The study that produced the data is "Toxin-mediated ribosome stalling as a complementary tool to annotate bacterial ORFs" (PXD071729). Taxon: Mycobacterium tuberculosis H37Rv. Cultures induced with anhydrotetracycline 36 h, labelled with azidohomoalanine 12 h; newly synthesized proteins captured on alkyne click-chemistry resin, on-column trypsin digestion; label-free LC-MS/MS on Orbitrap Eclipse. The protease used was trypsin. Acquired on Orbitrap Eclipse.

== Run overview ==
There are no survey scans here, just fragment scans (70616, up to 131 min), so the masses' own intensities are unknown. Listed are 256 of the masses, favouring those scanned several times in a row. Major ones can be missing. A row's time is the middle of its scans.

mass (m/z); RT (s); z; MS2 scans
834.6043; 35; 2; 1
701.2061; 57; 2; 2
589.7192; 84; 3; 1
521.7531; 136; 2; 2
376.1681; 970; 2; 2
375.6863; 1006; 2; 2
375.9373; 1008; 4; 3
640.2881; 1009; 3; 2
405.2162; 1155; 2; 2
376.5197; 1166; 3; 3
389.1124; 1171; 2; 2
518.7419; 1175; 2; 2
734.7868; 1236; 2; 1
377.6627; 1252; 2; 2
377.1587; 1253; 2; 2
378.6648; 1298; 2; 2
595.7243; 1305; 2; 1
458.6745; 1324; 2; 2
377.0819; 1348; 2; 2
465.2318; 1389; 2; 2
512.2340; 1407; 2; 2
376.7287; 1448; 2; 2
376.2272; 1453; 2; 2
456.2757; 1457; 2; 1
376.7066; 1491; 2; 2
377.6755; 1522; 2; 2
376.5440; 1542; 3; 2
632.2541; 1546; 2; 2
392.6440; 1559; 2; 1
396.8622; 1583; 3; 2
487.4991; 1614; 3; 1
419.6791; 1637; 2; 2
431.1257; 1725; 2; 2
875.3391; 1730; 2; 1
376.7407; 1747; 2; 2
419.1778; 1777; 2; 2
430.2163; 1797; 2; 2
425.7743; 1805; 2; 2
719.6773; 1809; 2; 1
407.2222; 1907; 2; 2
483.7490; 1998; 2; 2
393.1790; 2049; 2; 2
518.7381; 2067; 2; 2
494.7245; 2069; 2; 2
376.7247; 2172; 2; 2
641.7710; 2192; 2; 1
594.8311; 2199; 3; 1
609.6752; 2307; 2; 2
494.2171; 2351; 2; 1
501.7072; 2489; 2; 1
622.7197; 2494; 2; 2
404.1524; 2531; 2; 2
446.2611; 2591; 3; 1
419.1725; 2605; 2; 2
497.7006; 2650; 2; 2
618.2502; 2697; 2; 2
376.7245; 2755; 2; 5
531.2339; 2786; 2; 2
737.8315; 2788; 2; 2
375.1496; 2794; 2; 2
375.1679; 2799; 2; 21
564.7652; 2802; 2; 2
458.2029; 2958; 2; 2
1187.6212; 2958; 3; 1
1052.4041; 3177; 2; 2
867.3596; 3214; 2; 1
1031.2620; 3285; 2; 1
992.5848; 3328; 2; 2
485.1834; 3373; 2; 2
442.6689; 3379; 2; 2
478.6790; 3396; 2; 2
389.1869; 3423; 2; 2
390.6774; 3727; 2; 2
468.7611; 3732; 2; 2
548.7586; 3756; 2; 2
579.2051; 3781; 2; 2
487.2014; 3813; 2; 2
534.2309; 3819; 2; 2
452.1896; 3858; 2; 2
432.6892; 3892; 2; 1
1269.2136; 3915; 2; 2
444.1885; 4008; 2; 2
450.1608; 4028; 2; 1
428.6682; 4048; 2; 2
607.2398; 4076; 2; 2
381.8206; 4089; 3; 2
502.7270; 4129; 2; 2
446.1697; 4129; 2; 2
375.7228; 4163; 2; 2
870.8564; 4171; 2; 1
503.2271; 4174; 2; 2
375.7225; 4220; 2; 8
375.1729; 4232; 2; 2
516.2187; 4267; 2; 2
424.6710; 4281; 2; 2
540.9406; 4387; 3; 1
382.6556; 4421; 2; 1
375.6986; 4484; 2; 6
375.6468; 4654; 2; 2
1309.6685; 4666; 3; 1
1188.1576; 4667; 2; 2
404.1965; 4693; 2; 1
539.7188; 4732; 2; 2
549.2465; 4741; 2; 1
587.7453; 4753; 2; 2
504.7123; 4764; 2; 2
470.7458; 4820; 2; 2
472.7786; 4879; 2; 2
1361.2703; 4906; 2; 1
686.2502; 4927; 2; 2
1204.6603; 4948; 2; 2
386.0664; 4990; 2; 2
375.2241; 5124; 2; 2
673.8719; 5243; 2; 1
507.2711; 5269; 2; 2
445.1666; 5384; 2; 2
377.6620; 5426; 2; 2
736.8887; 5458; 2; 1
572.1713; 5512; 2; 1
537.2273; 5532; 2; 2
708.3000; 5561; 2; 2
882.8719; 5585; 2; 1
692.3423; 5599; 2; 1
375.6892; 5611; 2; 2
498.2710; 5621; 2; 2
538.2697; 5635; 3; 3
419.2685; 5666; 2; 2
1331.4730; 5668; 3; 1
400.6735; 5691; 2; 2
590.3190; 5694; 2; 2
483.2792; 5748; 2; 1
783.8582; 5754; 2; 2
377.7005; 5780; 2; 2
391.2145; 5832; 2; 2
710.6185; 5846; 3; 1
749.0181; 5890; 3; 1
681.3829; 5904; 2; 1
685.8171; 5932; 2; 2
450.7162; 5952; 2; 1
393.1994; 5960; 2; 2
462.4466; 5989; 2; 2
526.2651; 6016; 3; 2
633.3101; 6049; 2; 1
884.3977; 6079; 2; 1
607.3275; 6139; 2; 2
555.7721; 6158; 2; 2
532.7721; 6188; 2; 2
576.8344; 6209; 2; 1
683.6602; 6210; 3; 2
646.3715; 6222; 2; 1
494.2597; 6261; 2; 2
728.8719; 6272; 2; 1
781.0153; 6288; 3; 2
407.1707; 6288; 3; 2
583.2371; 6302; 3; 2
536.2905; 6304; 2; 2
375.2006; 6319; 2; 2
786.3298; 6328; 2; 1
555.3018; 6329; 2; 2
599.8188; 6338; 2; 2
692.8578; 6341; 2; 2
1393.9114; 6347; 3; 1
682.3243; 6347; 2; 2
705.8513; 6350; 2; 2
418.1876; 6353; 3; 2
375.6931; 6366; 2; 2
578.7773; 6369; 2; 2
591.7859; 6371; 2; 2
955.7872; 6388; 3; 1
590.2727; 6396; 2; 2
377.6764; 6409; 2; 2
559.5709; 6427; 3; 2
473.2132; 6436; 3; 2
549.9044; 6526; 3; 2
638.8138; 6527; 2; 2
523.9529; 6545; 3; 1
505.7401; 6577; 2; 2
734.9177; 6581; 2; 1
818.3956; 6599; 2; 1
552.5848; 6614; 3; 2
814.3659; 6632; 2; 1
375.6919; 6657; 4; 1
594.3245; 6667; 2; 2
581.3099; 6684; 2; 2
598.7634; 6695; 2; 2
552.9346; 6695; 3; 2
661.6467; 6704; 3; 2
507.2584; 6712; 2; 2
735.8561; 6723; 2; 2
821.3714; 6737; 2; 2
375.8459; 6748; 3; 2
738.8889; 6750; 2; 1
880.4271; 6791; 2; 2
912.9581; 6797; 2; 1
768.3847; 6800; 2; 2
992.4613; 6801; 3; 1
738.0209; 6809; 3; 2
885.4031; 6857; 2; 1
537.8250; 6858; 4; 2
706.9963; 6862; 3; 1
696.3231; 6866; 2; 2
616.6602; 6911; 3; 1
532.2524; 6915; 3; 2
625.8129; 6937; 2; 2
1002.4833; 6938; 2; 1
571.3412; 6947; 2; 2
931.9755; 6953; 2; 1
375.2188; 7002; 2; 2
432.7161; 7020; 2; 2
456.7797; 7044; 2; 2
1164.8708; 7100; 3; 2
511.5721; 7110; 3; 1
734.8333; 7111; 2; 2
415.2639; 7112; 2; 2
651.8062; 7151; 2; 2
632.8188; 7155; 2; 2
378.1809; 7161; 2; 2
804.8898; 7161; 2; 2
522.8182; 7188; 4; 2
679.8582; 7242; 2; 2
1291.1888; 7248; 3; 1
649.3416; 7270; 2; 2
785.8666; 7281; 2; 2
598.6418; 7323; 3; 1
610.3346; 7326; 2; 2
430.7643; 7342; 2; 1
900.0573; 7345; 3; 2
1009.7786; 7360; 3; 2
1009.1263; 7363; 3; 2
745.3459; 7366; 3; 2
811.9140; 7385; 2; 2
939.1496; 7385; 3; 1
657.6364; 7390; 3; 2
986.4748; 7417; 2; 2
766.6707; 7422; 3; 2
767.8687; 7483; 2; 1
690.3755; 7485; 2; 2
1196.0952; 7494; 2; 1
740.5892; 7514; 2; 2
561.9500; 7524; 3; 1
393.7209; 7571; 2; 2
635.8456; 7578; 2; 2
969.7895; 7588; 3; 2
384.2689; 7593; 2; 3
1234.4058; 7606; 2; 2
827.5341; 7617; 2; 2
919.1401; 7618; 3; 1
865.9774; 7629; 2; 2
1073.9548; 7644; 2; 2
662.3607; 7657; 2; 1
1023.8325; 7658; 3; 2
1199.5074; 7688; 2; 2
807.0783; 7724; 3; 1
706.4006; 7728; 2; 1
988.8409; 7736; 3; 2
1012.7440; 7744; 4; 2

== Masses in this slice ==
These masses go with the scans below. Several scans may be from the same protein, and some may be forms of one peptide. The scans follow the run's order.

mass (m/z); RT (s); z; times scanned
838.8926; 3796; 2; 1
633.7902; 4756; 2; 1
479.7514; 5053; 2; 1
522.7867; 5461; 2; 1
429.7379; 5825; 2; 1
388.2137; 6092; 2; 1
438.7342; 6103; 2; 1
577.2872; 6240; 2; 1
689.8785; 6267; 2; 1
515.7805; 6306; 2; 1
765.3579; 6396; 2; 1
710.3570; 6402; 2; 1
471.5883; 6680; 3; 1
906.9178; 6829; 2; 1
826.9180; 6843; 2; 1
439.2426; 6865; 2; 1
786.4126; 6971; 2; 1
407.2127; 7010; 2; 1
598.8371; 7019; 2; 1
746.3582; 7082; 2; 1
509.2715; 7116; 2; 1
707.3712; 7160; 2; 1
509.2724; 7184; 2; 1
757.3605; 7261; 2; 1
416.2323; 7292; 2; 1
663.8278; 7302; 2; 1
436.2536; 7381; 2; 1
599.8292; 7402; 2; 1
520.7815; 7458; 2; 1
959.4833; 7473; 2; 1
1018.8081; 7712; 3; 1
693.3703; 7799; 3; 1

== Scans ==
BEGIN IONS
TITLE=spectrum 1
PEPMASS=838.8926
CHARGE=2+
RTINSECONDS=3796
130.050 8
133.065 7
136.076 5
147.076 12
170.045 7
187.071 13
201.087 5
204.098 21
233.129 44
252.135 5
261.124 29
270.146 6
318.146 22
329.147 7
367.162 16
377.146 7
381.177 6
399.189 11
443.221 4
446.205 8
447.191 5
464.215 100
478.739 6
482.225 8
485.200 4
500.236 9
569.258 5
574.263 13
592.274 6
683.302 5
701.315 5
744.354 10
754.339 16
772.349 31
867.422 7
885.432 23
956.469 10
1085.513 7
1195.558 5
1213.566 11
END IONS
Matched peaks:
147.076 → y1
204.098 → y2
367.162 → y3
464.215 → y4
592.274 → y5
270.146 → b3
399.189 → b4
500.236 → b5
701.315 → b8
772.349 → b9
885.432 → b10
956.469 → b11
1085.513 → b12
1213.566 → b13
130.050 → y1-17
187.071 → y2-17
446.205 → y4-18
447.191 → y4-17
252.135 → b3-18
381.177 → b4-18
482.225 → b5-18
569.258 → b6-18
683.302 → b8-18
754.339 → b9-18
867.422 → b10-18
1195.558 → b13-18
744.354 → a9
201.087 → internal AE
233.129 → internal PY-28
261.124 → internal PY
318.146 → internal PYG
329.147 → internal AEQ
136.076 → imm Y
Ranking:
  PATETSGGAIAEQPYGQ: 99%
Source protein: PspA protein (pspA, P9WHP5)

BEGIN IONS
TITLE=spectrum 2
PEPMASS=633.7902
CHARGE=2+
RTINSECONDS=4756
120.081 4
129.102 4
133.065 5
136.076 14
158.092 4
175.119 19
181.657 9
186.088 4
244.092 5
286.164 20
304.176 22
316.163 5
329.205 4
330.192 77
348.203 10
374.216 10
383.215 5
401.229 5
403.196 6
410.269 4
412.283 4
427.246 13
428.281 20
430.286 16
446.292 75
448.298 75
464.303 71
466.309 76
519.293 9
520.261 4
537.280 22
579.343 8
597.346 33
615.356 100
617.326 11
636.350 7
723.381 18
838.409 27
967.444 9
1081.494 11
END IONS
Matched peaks:
175.119 → y1
374.216 → y4
537.280 → y5
636.350 → y6
723.381 → y7
838.409 → y8
967.444 → y9
1081.494 → y10
186.088 → b2
158.092 → a2
136.076 → imm Y
Ranking:
  ANNEDSVYAGAR: 99%
Source protein: Serine/threonine protein phosphatase PstP (pstP, P9WHW5)

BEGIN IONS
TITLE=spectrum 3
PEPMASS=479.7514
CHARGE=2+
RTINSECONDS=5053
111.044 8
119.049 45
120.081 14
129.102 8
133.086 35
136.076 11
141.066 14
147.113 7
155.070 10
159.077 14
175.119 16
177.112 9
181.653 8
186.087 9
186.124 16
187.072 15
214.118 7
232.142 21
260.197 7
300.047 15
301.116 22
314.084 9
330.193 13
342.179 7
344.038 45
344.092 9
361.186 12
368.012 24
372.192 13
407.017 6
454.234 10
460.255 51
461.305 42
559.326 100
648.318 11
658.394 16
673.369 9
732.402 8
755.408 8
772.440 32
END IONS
Matched peaks:
175.119 → y1
232.142 → y2
361.186 → y3
460.255 → y4
559.326 → y5
658.394 → y6
772.440 → y7
187.072 → b2
301.116 → b3
755.408 → y7-17
159.077 → a2
186.124 → internal NV-28
214.118 → internal NV
Ranking:
  GENVVVEGR: 99%
Source protein: Enoyl-CoA hydratase EchA19 (echA1, P96404)

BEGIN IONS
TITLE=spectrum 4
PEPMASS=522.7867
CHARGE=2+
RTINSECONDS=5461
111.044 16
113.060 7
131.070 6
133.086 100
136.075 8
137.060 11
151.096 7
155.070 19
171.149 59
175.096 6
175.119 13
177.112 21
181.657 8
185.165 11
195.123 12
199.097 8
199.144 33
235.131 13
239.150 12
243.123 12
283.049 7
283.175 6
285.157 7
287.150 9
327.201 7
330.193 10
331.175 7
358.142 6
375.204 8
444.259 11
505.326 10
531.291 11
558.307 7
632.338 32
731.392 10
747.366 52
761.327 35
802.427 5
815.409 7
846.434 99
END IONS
Matched peaks:
175.119 → y1
444.259 → y4
531.291 → y5
632.338 → y6
747.366 → y7
846.434 → y8
199.144 → b2
171.149 → a2
Ranking:
  VVVDTSPTAR: 99%
Source protein: CRISPR system Cms protein Csm5 (csm5, P9WJF5)

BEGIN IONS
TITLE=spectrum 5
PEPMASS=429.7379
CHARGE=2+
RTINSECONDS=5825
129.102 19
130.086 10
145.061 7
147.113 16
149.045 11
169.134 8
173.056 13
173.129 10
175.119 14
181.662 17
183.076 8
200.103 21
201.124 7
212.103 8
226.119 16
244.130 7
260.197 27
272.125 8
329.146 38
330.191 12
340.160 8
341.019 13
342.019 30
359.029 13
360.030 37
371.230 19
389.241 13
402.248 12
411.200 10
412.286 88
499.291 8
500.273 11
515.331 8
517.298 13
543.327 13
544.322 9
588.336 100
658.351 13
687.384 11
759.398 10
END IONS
Matched peaks:
175.119 → y1
543.327 → y5
658.351 → y6
759.398 → y7
201.124 → b2
173.129 → a2
Ranking:
  VTDSPALR: 90%
Source protein: CRISPR system Cms protein Csm5 (csm5, P9WJF5)
Likely interfering peptide: DGVAQELK, charge 2, m/z 430.23; its peaks: y1 147.113, b2 173.056, y2 260.197, b3 272.125, y3 389.241, y4 517.298, y5 588.336

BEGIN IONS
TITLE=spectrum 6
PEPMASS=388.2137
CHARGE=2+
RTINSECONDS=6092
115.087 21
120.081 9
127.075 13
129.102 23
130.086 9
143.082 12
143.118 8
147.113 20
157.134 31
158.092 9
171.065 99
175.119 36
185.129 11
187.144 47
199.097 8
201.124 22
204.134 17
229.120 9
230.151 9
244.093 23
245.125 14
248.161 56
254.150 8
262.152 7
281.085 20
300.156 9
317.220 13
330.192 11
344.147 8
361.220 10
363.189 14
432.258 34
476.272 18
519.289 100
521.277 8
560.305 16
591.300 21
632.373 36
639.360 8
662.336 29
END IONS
Matched peaks:
147.113 → y1
662.336 → y6
201.124 → b2
129.102 → y1-18
130.086 → y1-17
Ranking:
  LSDLEAK: 25%
Source protein: Probable polyketide synthase Pks8 (pks8, O65933), if the peptide is right
Likely interfering peptide: AALSAVSR, charge 2, m/z 387.73; its peaks: b2 143.082, y1 175.119, y2 262.152, y3 361.220, y4 432.258, y5 519.289, y6 632.373

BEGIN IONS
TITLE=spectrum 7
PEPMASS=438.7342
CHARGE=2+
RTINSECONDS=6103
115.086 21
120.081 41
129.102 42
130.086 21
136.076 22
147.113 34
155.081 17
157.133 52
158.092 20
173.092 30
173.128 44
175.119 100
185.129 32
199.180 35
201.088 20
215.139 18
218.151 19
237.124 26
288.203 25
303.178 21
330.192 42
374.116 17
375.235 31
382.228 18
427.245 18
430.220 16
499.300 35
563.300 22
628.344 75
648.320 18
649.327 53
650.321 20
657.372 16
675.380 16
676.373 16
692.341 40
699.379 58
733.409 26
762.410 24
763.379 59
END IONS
Matched peaks:
175.119 → y1
303.178 → y2
563.300 → y4
692.341 → y5
763.379 → y6
185.129 → b2
158.092 → y1-17
499.300 → y4-64
628.344 → y5-64
699.379 → y6-64
157.133 → a2
430.220 → parent-17^2
Ranking:
  LAELM(ox)QR: 99%
Source protein: Probable diacyglycerol O-acyltransferase Tgs4 (tgs4, P9WKC3) (or a close relative)

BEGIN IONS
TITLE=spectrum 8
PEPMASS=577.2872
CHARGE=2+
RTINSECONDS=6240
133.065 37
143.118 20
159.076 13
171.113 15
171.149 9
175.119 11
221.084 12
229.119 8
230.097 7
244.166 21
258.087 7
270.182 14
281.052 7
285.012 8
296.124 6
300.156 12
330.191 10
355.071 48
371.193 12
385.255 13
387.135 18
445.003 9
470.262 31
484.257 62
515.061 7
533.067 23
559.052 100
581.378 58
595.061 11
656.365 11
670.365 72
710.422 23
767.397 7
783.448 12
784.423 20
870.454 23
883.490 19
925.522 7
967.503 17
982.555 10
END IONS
Matched peaks:
175.119 → y1
385.255 → y3
581.378 → y5
710.422 → y6
870.454 → y7
967.503 → y8
484.257 → y8^2
159.076 → a2
387.135 → internal PC(cam)E
Ranking:
  DAPC(cam)EPVPIR: 99%
Source protein: Uracil phosphoribosyltransferase (upp, P9WFF3)
Likely interfering peptide: AVVVQSVPEPK, charge 2, m/z 576.83; its peaks: b2 171.113, y2 244.166, b3 270.182, y4 470.262, y6 656.365, y7 784.423, y8 883.490, y9 982.555

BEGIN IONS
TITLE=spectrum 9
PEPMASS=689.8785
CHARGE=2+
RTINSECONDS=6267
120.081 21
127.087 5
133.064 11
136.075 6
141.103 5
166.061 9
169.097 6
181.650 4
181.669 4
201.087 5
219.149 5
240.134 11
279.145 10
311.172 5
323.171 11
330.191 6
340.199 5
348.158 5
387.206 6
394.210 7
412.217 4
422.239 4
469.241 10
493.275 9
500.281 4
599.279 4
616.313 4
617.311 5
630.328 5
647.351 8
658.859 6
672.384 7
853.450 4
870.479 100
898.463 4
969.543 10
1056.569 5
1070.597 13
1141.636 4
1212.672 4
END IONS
Matched peaks:
169.097 → b2
323.171 → b4
422.239 → b5
141.103 → a2
Ranking:
  APGPVLALLC(cam)DPR: 90%
Source protein: N-acetylglucosamine-6-phosphate deacetylase (nagA, O53382)

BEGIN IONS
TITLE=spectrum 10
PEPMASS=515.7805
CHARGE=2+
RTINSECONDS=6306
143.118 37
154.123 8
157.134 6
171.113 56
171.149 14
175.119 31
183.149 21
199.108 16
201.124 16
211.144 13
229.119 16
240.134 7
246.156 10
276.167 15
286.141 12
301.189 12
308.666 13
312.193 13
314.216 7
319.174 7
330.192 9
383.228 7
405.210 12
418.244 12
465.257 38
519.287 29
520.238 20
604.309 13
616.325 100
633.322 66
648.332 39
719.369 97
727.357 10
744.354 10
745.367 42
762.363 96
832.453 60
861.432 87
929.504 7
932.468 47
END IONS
Matched peaks:
175.119 → y1
319.174 → y3
418.244 → y4
519.287 → y5
648.332 → y6
719.369 → y7
832.453 → y8
929.504 → y9
465.257 → y9^2
199.108 → b2
312.193 → b3
383.228 → b4
171.113 → a2
Ranking:
  TPLAETVGSR: 99%
Source protein: Uracil phosphoribosyltransferase (upp, P9WFF3)
Likely interfering peptide: VAVELDETR, charge 2, m/z 516.27; its peaks: y2 276.167, y3 405.210, y4 520.238, y5 633.322, y6 762.363, y7 861.432, y8 932.468

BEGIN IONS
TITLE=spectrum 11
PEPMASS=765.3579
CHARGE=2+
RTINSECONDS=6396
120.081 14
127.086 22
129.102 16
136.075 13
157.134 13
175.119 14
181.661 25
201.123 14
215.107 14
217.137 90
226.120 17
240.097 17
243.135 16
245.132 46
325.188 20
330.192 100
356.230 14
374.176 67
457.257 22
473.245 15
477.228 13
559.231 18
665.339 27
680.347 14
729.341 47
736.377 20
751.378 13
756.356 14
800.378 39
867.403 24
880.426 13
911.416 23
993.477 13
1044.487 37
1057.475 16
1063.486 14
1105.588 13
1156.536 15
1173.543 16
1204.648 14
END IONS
Matched peaks:
559.231 → y5
729.341 → y7
800.378 → y8
1057.475 → y10
1156.536 → y11
245.132 → b2
374.176 → b3
473.245 → b4
665.339 → y7-64
736.377 → y8-64
911.416 → y9-17
993.477 → y10-64
217.137 → a2
756.356 → parent-18^2
243.135 → internal LE
Ranking:
  MLEVEQAGIQM(ox)AGH: 90%
Source protein: PspA protein (pspA, P9WHP5)

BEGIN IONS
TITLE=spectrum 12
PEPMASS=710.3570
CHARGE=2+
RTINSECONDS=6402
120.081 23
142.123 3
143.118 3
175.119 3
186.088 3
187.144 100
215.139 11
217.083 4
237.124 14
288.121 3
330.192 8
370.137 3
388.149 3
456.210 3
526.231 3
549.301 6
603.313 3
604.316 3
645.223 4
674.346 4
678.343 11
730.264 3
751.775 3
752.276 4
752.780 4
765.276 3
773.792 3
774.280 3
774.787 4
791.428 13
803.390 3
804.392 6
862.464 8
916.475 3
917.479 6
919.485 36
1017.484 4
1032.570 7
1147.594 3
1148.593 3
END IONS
Matched peaks:
175.119 → y1
549.301 → y5
678.343 → y6
791.428 → y7
862.464 → y8
919.485 → y9
1032.570 → y10
1147.594 → y11
186.088 → b3
388.149 → b5
370.137 → b5-18
1148.593 → y11 iso1
Ranking:
  AGGSDLGALETTATR: 99%
Source protein: Probable acyl-CoA dehydrogenase FadE35 (fadE35, O53577)
Likely interfering peptide: DGTDLLEAPTTER, charge 2, m/z 709.34; its peaks: y5 603.313, y6 674.346, y7 803.390, y8 916.475

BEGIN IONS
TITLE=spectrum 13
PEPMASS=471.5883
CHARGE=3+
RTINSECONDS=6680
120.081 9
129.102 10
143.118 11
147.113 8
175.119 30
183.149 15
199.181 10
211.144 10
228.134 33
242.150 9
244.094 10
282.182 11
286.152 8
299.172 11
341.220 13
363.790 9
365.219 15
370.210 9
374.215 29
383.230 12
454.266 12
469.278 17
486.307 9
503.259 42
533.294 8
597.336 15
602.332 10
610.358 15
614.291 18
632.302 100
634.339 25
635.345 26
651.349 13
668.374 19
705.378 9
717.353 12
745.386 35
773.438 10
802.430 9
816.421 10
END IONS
Matched peaks:
175.119 → y1
374.215 → y3
503.259 → y4
632.302 → y5
745.386 → y6
816.421 → y7
228.134 → b2
341.220 → b3
469.278 → b4
597.336 → b5
668.374 → b6
286.152 → y2-17
614.291 → y5-18
651.349 → b6-17
242.150 → internal QI
370.210 → internal QIQ
Ranking:
  VQIQQAIEEAQR: 99%
Source protein: PspA protein (pspA, P9WHP5)
Likely interfering peptide: PIATINPATGETVK, charge 3, m/z 471.26; its peaks: y1 147.113, b2 211.144, b3 282.182, b4 383.230, y5 533.294, b6 610.358, y6 634.339, y7 705.378, y8 802.430

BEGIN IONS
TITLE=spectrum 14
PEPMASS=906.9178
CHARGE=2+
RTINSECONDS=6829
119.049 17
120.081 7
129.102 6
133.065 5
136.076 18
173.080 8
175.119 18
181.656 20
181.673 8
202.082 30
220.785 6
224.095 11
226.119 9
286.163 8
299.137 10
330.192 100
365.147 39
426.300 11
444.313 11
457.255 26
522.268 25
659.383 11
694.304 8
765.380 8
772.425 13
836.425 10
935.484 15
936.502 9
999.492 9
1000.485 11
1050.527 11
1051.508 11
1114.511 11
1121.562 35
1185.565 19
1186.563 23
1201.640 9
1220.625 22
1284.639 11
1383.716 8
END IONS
Matched peaks:
175.119 → y1
522.268 → y4
765.380 → y7
836.425 → y8
999.492 → y9
1114.511 → y10
1185.565 → y11
1284.639 → y12
202.082 → b2
365.147 → b3
772.425 → y8-64
1050.527 → y10-64
1121.562 → y11-64
1220.625 → y12-64
136.076 → imm Y
1186.563 → y11 iso1
Ranking:
  SNYYVADYAGSVSIM(ox)R selected as M+1: 99%
Source protein: Serine/threonine protein phosphatase PstP (pstP, P9WHW5)

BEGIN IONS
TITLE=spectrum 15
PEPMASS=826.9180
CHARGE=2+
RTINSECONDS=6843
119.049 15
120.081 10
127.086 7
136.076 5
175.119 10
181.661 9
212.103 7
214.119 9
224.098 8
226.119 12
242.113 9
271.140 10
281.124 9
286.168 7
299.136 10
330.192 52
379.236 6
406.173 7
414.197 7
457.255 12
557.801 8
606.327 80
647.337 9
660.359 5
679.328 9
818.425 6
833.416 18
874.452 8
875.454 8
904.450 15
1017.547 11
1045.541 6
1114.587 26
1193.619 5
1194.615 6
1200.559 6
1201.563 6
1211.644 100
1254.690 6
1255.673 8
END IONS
Matched peaks:
175.119 → y1
647.337 → y5
833.416 → y6
904.450 → y7
1017.547 → y8
1114.587 → y9
557.801 → y9^2
1211.644 → y10
606.327 → y10^2
1193.619 → y10-18
1194.615 → y10-17
212.103 → internal GPG
242.113 → internal PGS
299.136 → internal GPGS
379.236 → internal PPLA
Ranking:
  (ac)-TGPGSPPLAWTELER: 99%
Source protein: Probable glutamine synthetase GlnA4 (Glutamine synthase) (GS-II) (glnA4, I6X5K1)

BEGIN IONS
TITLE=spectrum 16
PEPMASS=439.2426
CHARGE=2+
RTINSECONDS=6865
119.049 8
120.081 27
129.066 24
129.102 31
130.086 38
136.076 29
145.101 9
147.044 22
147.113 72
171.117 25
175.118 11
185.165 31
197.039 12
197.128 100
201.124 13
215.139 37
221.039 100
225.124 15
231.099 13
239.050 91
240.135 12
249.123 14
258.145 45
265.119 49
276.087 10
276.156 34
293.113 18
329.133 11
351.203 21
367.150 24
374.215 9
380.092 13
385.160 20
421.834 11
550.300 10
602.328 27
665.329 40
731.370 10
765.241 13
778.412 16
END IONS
Matched peaks:
147.113 → y1
351.203 → y3
240.135 → y4^2
550.300 → y5
665.329 → y6
778.412 → y7
731.370 → b7
129.102 → y1-18
130.086 → y1-17
185.165 → a2
120.081 → imm F
Ranking:
  VLDAQFGK: 99%
Source protein: CRISPR system Cms protein Csm5 (csm5, P9WJF5)

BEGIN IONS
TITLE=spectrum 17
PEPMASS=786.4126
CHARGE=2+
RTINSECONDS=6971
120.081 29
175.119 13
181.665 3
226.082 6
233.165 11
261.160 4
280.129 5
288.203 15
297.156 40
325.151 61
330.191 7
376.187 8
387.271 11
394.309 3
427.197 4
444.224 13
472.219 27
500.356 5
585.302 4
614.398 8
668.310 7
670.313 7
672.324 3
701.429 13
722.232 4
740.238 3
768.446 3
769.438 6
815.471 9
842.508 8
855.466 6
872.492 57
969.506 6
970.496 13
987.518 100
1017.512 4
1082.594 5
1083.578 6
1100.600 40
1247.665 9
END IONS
Matched peaks:
175.119 → y1
288.203 → y2
387.271 → y3
500.356 → y4
614.398 → y5
701.429 → y6
815.471 → y7
872.492 → y8
987.518 → y9
1100.600 → y10
1247.665 → y11
226.082 → b2
325.151 → b3
472.219 → b4
585.302 → b5
855.466 → y8-17
969.506 → y9-18
970.496 → y9-17
1082.594 → y10-18
1083.578 → y10-17
297.156 → a3
444.224 → a4
233.165 → internal FL-28
261.160 → internal FL
376.187 → internal FLD
120.081 → imm F
Ranking:
  (pyro)-QNVFLDGNSNLVLR: 99%
Source protein: Possible beta-1,3-glucanase (Rv0315, O07242)

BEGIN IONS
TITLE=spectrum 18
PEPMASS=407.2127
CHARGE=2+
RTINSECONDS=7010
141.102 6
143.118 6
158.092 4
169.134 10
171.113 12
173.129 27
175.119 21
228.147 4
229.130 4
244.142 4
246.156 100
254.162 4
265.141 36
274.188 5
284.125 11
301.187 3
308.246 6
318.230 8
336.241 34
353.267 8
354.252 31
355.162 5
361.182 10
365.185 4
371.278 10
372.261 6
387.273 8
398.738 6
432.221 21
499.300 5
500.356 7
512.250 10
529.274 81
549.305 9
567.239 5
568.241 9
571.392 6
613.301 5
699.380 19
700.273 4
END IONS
Matched peaks:
365.185 → y3
512.250 → y4
613.301 → y5
301.187 → y3-64
549.305 → y5-64
173.129 → a2
Ranking:
  SLTFM(ox)AK: 80%
  TYLAM(ox)AK: 5%
The evidence is split between these peptides.
Source protein: Probable glutamine synthetase GlnA4 (Glutamine synthase) (GS-II) (glnA4, I6X5K1), if the peptide is right
Likely interfering peptide: LGLPADAR, charge 2, m/z 406.73; its peaks: b2 171.113, y1 175.119, y2 246.156, y3 361.182, y4 432.221, y5 529.274, y7 699.380

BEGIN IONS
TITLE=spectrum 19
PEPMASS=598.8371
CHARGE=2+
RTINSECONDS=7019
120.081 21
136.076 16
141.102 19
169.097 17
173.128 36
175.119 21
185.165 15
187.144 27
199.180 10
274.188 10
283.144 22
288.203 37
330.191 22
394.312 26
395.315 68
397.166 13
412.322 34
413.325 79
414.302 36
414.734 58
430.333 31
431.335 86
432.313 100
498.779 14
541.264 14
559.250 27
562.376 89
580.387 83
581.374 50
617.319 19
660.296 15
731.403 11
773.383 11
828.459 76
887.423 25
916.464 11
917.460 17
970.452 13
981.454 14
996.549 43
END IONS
Matched peaks:
175.119 → y1
288.203 → y2
731.403 → y6
828.459 → y7
414.734 → y7^2
996.549 → y9
498.779 → y9^2
173.128 → a2
541.264 → internal PSQLD
Ranking:
  TVPAPSQLDLR: 99%
Source protein: Gamma-glutamyl phosphate reductase (proA, P9WHV1)
Likely interfering peptide: FYNLTPDDGR, charge 2, m/z 599.28; its peaks: y5 559.250, y6 660.296, y7 773.383, y8 887.423

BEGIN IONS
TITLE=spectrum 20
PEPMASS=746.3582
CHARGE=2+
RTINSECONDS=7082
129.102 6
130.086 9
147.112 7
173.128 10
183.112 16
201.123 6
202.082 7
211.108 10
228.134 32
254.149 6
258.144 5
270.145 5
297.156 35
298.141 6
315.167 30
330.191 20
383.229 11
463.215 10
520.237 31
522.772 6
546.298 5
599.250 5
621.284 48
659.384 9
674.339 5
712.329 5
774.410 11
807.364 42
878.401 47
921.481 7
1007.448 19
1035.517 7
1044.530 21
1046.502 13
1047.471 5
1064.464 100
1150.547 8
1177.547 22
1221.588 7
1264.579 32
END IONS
Matched peaks:
147.112 → y1
463.215 → y5
520.237 → y6
621.284 → y7
807.364 → y8
878.401 → y9
1007.448 → y10
1064.464 → y11
1177.547 → y12
1264.579 → y13
228.134 → b2
315.167 → b3
129.102 → y1-18
130.086 → y1-17
211.108 → b2-17
297.156 → b3-18
298.141 → b3-17
202.082 → internal NS
258.144 → internal SLG
Ranking:
  LNSLGEAWTGGGSDK: 99%
Source protein: PPE family immunomodulator PPE68 (PPE68, P9WHW9)
Likely interfering peptide: LSAADNFDIQVGSR, charge 2, m/z 746.88; its peaks: b2 201.123, y5 546.298, y6 659.384, y7 774.410, y8 921.481, y9 1035.517, y10 1150.547, y11 1221.588

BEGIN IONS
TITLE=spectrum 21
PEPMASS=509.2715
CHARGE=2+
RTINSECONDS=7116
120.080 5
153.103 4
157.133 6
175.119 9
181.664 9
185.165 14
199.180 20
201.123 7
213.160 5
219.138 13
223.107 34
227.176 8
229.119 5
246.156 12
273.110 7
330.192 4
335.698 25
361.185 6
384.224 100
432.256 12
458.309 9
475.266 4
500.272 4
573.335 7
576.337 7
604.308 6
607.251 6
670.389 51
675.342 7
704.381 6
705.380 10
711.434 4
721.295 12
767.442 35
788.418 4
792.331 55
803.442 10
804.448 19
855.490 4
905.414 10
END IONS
Matched peaks:
175.119 → y1
246.156 → y2
458.309 → y4
573.335 → y5
670.389 → y6
335.698 → y6^2
767.442 → y7
384.224 → y7^2
223.107 → a2
500.272 → parent-18^2
185.165 → internal VL-28
213.160 → internal VL
Ranking:
  SYPPDVLAR: 99%
Source protein: NADH-quinone oxidoreductase subunit E (nuoE, P9WIV5)
Likely interfering peptide: LLANMDDAR, charge 2, m/z 509.75; its peaks: b2 227.176, y3 361.185, y5 607.251, y6 721.295, y7 792.331, y8 905.414

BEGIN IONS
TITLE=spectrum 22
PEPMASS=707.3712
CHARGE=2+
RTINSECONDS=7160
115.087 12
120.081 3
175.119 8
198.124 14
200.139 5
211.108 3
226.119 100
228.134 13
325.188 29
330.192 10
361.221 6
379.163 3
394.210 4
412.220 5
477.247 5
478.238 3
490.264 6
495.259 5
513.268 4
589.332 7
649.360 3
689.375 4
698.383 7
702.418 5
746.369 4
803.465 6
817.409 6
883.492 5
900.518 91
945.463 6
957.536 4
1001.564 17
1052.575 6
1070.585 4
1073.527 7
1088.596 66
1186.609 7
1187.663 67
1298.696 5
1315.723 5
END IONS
Relative to scan 13, this peptide measures about 0.98 Da heavier. Shared peaks include that scan's b2 and y1. Moved by the same mass: that scan's y6 to 746.369, y7 to 817.409.
Matched peaks:
175.119 → y1
746.369 → y6
817.409 → y7
945.463 → y8
1073.527 → y9
1186.609 → y10
228.134 → b2
211.108 → b2-17
200.139 → a2
Ranking:
  VQIQQAIEEAQ(deam)R: 85%
Source protein: PspA protein (pspA, P9WHP5)

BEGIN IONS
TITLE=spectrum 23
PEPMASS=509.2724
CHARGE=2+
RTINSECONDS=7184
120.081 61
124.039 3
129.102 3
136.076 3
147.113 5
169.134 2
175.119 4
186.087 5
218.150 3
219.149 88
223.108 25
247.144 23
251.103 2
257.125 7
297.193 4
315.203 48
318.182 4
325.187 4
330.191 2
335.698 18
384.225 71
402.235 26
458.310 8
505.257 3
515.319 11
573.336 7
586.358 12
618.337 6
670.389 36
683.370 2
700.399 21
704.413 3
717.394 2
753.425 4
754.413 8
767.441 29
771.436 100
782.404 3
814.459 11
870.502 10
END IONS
Same precursor as scan 21. Recurring here: that scan's y1, y4, y5, y6, y6^2, y7 and y7^2.
Matched peaks:
175.119 → y1
458.310 → y4
573.336 → y5
670.389 → y6
335.698 → y6^2
767.441 → y7
384.225 → y7^2
251.103 → b2
223.108 → a2
136.076 → imm Y
Ranking:
  SYPPDVLAR: 99%
Source protein: NADH-quinone oxidoreductase subunit E (nuoE, P9WIV5)
Likely interfering peptide: FVANALSPAK, charge 2, m/z 509.29; its peaks: y1 147.113, y2 218.150, b2 247.144, y3 315.203, b3 318.182, y4 402.235, y5 515.319, y6 586.358, y7 700.399, y8 771.436, y9 870.502

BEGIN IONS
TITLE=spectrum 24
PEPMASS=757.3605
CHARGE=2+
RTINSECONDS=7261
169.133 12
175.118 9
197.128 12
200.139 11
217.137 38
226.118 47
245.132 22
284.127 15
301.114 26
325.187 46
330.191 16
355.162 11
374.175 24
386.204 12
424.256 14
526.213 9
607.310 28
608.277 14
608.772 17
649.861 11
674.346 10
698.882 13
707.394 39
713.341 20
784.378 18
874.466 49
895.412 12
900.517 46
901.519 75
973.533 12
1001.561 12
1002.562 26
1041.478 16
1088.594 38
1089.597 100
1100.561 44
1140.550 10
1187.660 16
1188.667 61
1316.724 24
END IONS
Against scan 11, this peptide measures about 15.99 Da lighter. Recurring here: scan 11's b2 and b3. Moved by the same mass: that scan's y7 to 713.341, y8 to 784.378, y10 to 1041.478, y11 to 1140.550.
Matched peaks:
713.341 → y7
784.378 → y8
1041.478 → y10
1140.550 → y11
245.132 → b2
374.175 → b3
526.213 → y5-17
895.412 → y9-17
217.137 → a2
Ranking:
  MLEVEQAGIQMAGH: 90%
Source protein: PspA protein (pspA, P9WHP5)

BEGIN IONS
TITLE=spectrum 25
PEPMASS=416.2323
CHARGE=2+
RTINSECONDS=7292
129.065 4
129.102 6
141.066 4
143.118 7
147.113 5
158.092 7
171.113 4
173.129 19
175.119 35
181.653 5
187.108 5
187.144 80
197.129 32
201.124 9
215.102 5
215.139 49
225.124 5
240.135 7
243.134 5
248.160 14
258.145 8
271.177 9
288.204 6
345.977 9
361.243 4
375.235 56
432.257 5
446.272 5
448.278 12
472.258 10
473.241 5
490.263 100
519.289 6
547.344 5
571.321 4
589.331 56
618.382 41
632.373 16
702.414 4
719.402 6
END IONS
Matched peaks:
175.119 → y1
288.204 → y2
375.235 → y3
490.263 → y4
589.331 → y5
702.414 → y6
243.134 → b2
158.092 → y1-17
271.177 → y2-17
571.321 → y5-18
225.124 → b2-18
215.139 → a2
173.129 → internal SL-28
187.108 → internal VD-28
201.124 → internal SL
215.102 → internal VD
Ranking:
  ELVDSLR: 99%
Source protein: NADH-quinone oxidoreductase subunit E (nuoE, P9WIV5)
Likely interfering peptide: TIAVSLTK, charge 2, m/z 416.76; its peaks: y1 147.113, y2 248.160, y3 361.243, y4 448.278, y5 547.344, y6 618.382

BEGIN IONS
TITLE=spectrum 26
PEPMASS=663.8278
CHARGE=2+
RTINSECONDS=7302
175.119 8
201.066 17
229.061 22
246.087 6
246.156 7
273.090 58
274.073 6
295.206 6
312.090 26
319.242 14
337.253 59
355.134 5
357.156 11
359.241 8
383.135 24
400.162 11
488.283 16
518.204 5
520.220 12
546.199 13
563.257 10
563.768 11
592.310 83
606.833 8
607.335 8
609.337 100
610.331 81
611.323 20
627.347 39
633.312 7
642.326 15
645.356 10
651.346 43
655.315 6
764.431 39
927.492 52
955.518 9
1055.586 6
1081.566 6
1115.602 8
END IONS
Matched peaks:
175.119 → y1
563.257 → y9^2
655.315 → b6-18
Ranking:
  LSPM(ox)DLESVYR selected as M+1: 30%
Source protein: GDP-polyphosphate phosphotransferase (ppk2, O05877), if the peptide is right

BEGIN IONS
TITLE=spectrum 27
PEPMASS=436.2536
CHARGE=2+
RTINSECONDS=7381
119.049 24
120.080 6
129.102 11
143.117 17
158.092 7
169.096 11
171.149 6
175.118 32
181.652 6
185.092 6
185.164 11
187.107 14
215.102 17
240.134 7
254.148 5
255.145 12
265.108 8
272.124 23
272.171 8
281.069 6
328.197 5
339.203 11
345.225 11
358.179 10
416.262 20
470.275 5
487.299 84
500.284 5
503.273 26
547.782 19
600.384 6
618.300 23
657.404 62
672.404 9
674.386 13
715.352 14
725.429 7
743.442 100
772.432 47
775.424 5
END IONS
Matched peaks:
175.118 → y1
345.225 → y3
416.262 → y4
487.299 → y5
600.384 → y6
657.404 → y7
772.432 → y8
215.102 → b2
272.124 → b3
158.092 → y1-17
328.197 → y3-17
470.275 → y5-17
187.107 → a2
Ranking:
  VDGIAAGLR: 99%
Source protein: Gamma-glutamyl phosphate reductase (proA, P9WHV1)
Likely interfering peptide: GVPDWAAR, charge 2, m/z 436.22; its peaks: b3 254.148, y4 503.273, y5 618.300, y6 715.352

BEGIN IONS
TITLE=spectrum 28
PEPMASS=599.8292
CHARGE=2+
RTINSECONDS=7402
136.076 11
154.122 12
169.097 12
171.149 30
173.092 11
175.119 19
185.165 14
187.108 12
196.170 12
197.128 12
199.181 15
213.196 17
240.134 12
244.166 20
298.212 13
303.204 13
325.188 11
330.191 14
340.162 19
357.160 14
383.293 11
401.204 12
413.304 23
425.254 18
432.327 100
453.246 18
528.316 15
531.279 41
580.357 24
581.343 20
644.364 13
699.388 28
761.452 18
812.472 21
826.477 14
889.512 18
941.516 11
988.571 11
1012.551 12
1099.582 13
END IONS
Matched peaks:
244.166 → y2
699.388 → y7
812.472 → y8
941.516 → y9
1012.551 → y10
1099.582 → y11
187.108 → b2
169.097 → b2-18
240.134 → b3-18
Ranking:
  VSAELVPMGAPK: 99%
Source protein: Probable diacyglycerol O-acyltransferase Tgs4 (tgs4, P9WKC3)

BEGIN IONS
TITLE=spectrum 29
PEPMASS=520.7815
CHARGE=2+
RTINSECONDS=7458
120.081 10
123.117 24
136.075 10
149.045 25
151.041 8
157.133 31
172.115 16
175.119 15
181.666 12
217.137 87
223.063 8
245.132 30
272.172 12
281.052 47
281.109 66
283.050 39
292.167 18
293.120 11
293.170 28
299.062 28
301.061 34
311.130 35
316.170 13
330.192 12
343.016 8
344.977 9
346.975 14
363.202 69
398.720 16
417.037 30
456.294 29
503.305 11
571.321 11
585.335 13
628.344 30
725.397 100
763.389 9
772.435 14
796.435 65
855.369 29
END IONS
Matched peaks:
175.119 → y1
272.172 → y2
456.294 → y4
571.321 → y5
628.344 → y6
725.397 → y7
363.202 → y7^2
796.435 → y8
398.720 → y8^2
245.132 → b2
316.170 → b3
217.137 → a2
Ranking:
  MIAPGDIAPR: 99%
Source protein: Toxin Rv0299 (Rv0299, O07226)

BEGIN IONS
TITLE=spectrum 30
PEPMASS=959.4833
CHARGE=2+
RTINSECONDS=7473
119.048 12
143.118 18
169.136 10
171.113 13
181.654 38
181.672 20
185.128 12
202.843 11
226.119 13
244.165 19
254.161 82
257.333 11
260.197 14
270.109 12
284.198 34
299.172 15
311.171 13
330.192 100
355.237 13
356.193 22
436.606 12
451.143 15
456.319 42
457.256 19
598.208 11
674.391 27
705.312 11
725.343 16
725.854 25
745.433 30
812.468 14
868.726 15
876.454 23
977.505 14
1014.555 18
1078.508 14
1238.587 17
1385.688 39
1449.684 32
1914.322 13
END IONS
Matched peaks:
260.197 → y2
456.319 → y4
674.391 → y6
745.433 → y7
876.454 → y8
977.505 → y9
1238.587 → y11
1449.684 → y13
725.343 → y13^2
171.113 → b2
284.198 → b3
355.237 → b4
812.468 → y8-64
1385.688 → y13-64
143.118 → a2
299.172 → internal IAN
Ranking:
  GIIANPNC(cam)TTMAAM(ox)PVLK: 99%
Source protein: Aspartate-semialdehyde dehydrogenase (asd, P9WNX5)

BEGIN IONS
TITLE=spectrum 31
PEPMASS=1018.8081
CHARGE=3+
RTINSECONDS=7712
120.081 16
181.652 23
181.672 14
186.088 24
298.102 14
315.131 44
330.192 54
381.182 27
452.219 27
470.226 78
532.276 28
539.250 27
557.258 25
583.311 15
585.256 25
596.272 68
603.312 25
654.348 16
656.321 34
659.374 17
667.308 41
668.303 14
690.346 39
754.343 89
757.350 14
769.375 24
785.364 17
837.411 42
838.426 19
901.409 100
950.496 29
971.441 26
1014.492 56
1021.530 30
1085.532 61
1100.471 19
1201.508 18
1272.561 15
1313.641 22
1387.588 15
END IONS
Matched peaks:
381.182 → y3
452.219 → y4
539.250 → y5
596.272 → y6
667.308 → y7
754.343 → y8
901.409 → y9
1014.492 → y10
1085.532 → y11
1313.641 → y13
186.088 → b2
315.131 → b3
557.258 → b5
656.321 → b6
785.364 → b7
971.441 → b9
1100.471 → b10
1272.561 → b12
1387.588 → b13
532.276 → y6-64
603.312 → y7-64
690.346 → y8-64
837.411 → y9-64
950.496 → y10-64
1021.530 → y11-64
298.102 → b3-17
470.226 → internal PSGLD
583.311 → internal PSGLDI
120.081 → imm F
Ranking:
  GQEIEVEDAETADPSGLDIALFSAGSAM(ox)SK: 99%
Source protein: Aspartate-semialdehyde dehydrogenase (asd, P9WNX5)

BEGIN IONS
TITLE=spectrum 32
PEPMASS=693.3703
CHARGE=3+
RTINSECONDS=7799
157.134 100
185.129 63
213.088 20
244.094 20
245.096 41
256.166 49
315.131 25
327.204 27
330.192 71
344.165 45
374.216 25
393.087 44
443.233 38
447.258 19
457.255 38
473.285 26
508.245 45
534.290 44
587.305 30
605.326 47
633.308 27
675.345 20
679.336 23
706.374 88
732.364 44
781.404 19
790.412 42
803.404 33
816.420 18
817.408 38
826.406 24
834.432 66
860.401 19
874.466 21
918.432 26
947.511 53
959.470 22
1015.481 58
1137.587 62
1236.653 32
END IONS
Matched peaks:
447.258 → y4
534.290 → y5
605.326 → y6
706.374 → y7
834.432 → y8
947.511 → y9
1137.587 → y10
1236.653 → y11
790.412 → y14^2
185.129 → b2
256.166 → b3
327.204 → b4
816.420 → y8-18
817.408 → y8-17
781.404 → y14-18^2
157.134 → a2
245.096 → internal PM(ox)
344.165 → internal PM(ox)V
443.233 → internal PM(ox)VV
633.308 → internal PM(ox)VVW(kyn)
Ranking:
  ALAAATPM(ox)VVW(kyn)LQTASTQAK: 90%
Source protein: PPE family immunomodulator PPE68 (PPE68, P9WHW9)

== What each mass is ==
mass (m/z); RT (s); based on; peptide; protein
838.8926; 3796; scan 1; PATETSGGAIAEQPYGQ; pspA
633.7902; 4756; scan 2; ANNEDSVYAGAR; pstP
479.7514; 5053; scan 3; GENVVVEGR; echA1
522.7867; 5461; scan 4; VVVDTSPTAR; csm5
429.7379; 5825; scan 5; VTDSPALR; csm5
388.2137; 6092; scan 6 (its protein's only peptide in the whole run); LSDLEAK (only a guess); pks8, if the peptide is right (rests on one peptide)
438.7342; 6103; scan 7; LAELM(ox)QR; tgs4 (or a close relative)
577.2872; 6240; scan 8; DAPC(cam)EPVPIR; upp
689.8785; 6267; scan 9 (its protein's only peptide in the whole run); APGPVLALLC(cam)DPR; nagA (rests on one peptide)
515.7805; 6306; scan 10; TPLAETVGSR; upp
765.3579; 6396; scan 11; MLEVEQAGIQM(ox)AGH; pspA
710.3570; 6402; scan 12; AGGSDLGALETTATR; fadE35
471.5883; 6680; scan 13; VQIQQAIEEAQR; pspA
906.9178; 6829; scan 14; SNYYVADYAGSVSIM(ox)R selected as M+1; pstP
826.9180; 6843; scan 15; (ac)-TGPGSPPLAWTELER; glnA4
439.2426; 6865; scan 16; VLDAQFGK; csm5
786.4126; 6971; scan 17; (pyro)-QNVFLDGNSNLVLR; Possible beta-1,3-glucanase (O07242)
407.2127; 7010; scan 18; SLTFM(ox)AK (uncertain); glnA4, if the peptide is right
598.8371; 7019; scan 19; TVPAPSQLDLR; proA
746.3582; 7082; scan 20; LNSLGEAWTGGGSDK; PPE68
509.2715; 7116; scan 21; SYPPDVLAR; nuoE
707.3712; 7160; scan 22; VQIQQAIEEAQ(deam)R; pspA
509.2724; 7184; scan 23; SYPPDVLAR; nuoE
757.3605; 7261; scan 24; MLEVEQAGIQMAGH; pspA
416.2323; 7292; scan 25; ELVDSLR; nuoE
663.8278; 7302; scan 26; LSPM(ox)DLESVYR selected as M+1 (only a guess); ppk2, if the peptide is right
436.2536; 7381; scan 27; VDGIAAGLR; proA
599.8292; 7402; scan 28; VSAELVPMGAPK; tgs4
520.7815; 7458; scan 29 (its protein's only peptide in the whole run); MIAPGDIAPR; Rv0299 (rests on one peptide)
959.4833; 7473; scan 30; GIIANPNC(cam)TTMAAM(ox)PVLK; asd
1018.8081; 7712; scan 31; GQEIEVEDAETADPSGLDIALFSAGSAM(ox)SK; asd
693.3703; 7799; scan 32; ALAAATPM(ox)VVW(kyn)LQTASTQAK; PPE68

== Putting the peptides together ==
- Scans 1, 11, 13, 22 and 24: 3 peptides of PspA protein (pspA, P9WHP5). These scans cover residues 28-39, 215-228 and 254-270 of its 270 residues.
- Scans 2 and 14: 2 peptides of Serine/threonine protein phosphatase PstP (pstP, P9WHW5). These scans cover residues 21-32 and 325-340 of its 514 residues.
- Scans 4, 5 and 16: 3 peptides of CRISPR system Cms protein Csm5 (csm5, P9WJF5). These scans cover residues 207-214, 252-261 and 327-334 of its 375 residues.
- Scans 7 and 28: 2 peptides of Probable diacyglycerol O-acyltransferase Tgs4 (tgs4, P9WKC3). These scans cover residues 316-327 and 446-452 of its 474 residues. 1 of the peptides could also come from a close relative.
- Scans 8 and 10: 2 peptides of Uracil phosphoribosyltransferase (upp, P9WFF3). These scans cover residues 46-65 of its 207 residues.
- Scans 19 and 27: 2 peptides of Gamma-glutamyl phosphate reductase (proA, P9WHV1). These scans cover residues 2-12 and 86-94 of its 415 residues.
- Scans 20 and 32: 2 peptides of PPE family immunomodulator PPE68 (PPE68, P9WHW9). These scans cover residues 49-83 of its 368 residues.
- Scans 21, 23 and 25: 2 peptides of NADH-quinone oxidoreductase subunit E (nuoE, P9WIV5). These scans cover residues 31-39 and 182-188 of its 252 residues.
- Scans 30 and 31: 2 peptides of Aspartate-semialdehyde dehydrogenase (asd, P9WNX5). These scans cover residues 49-78 and 123-140 of its 345 residues.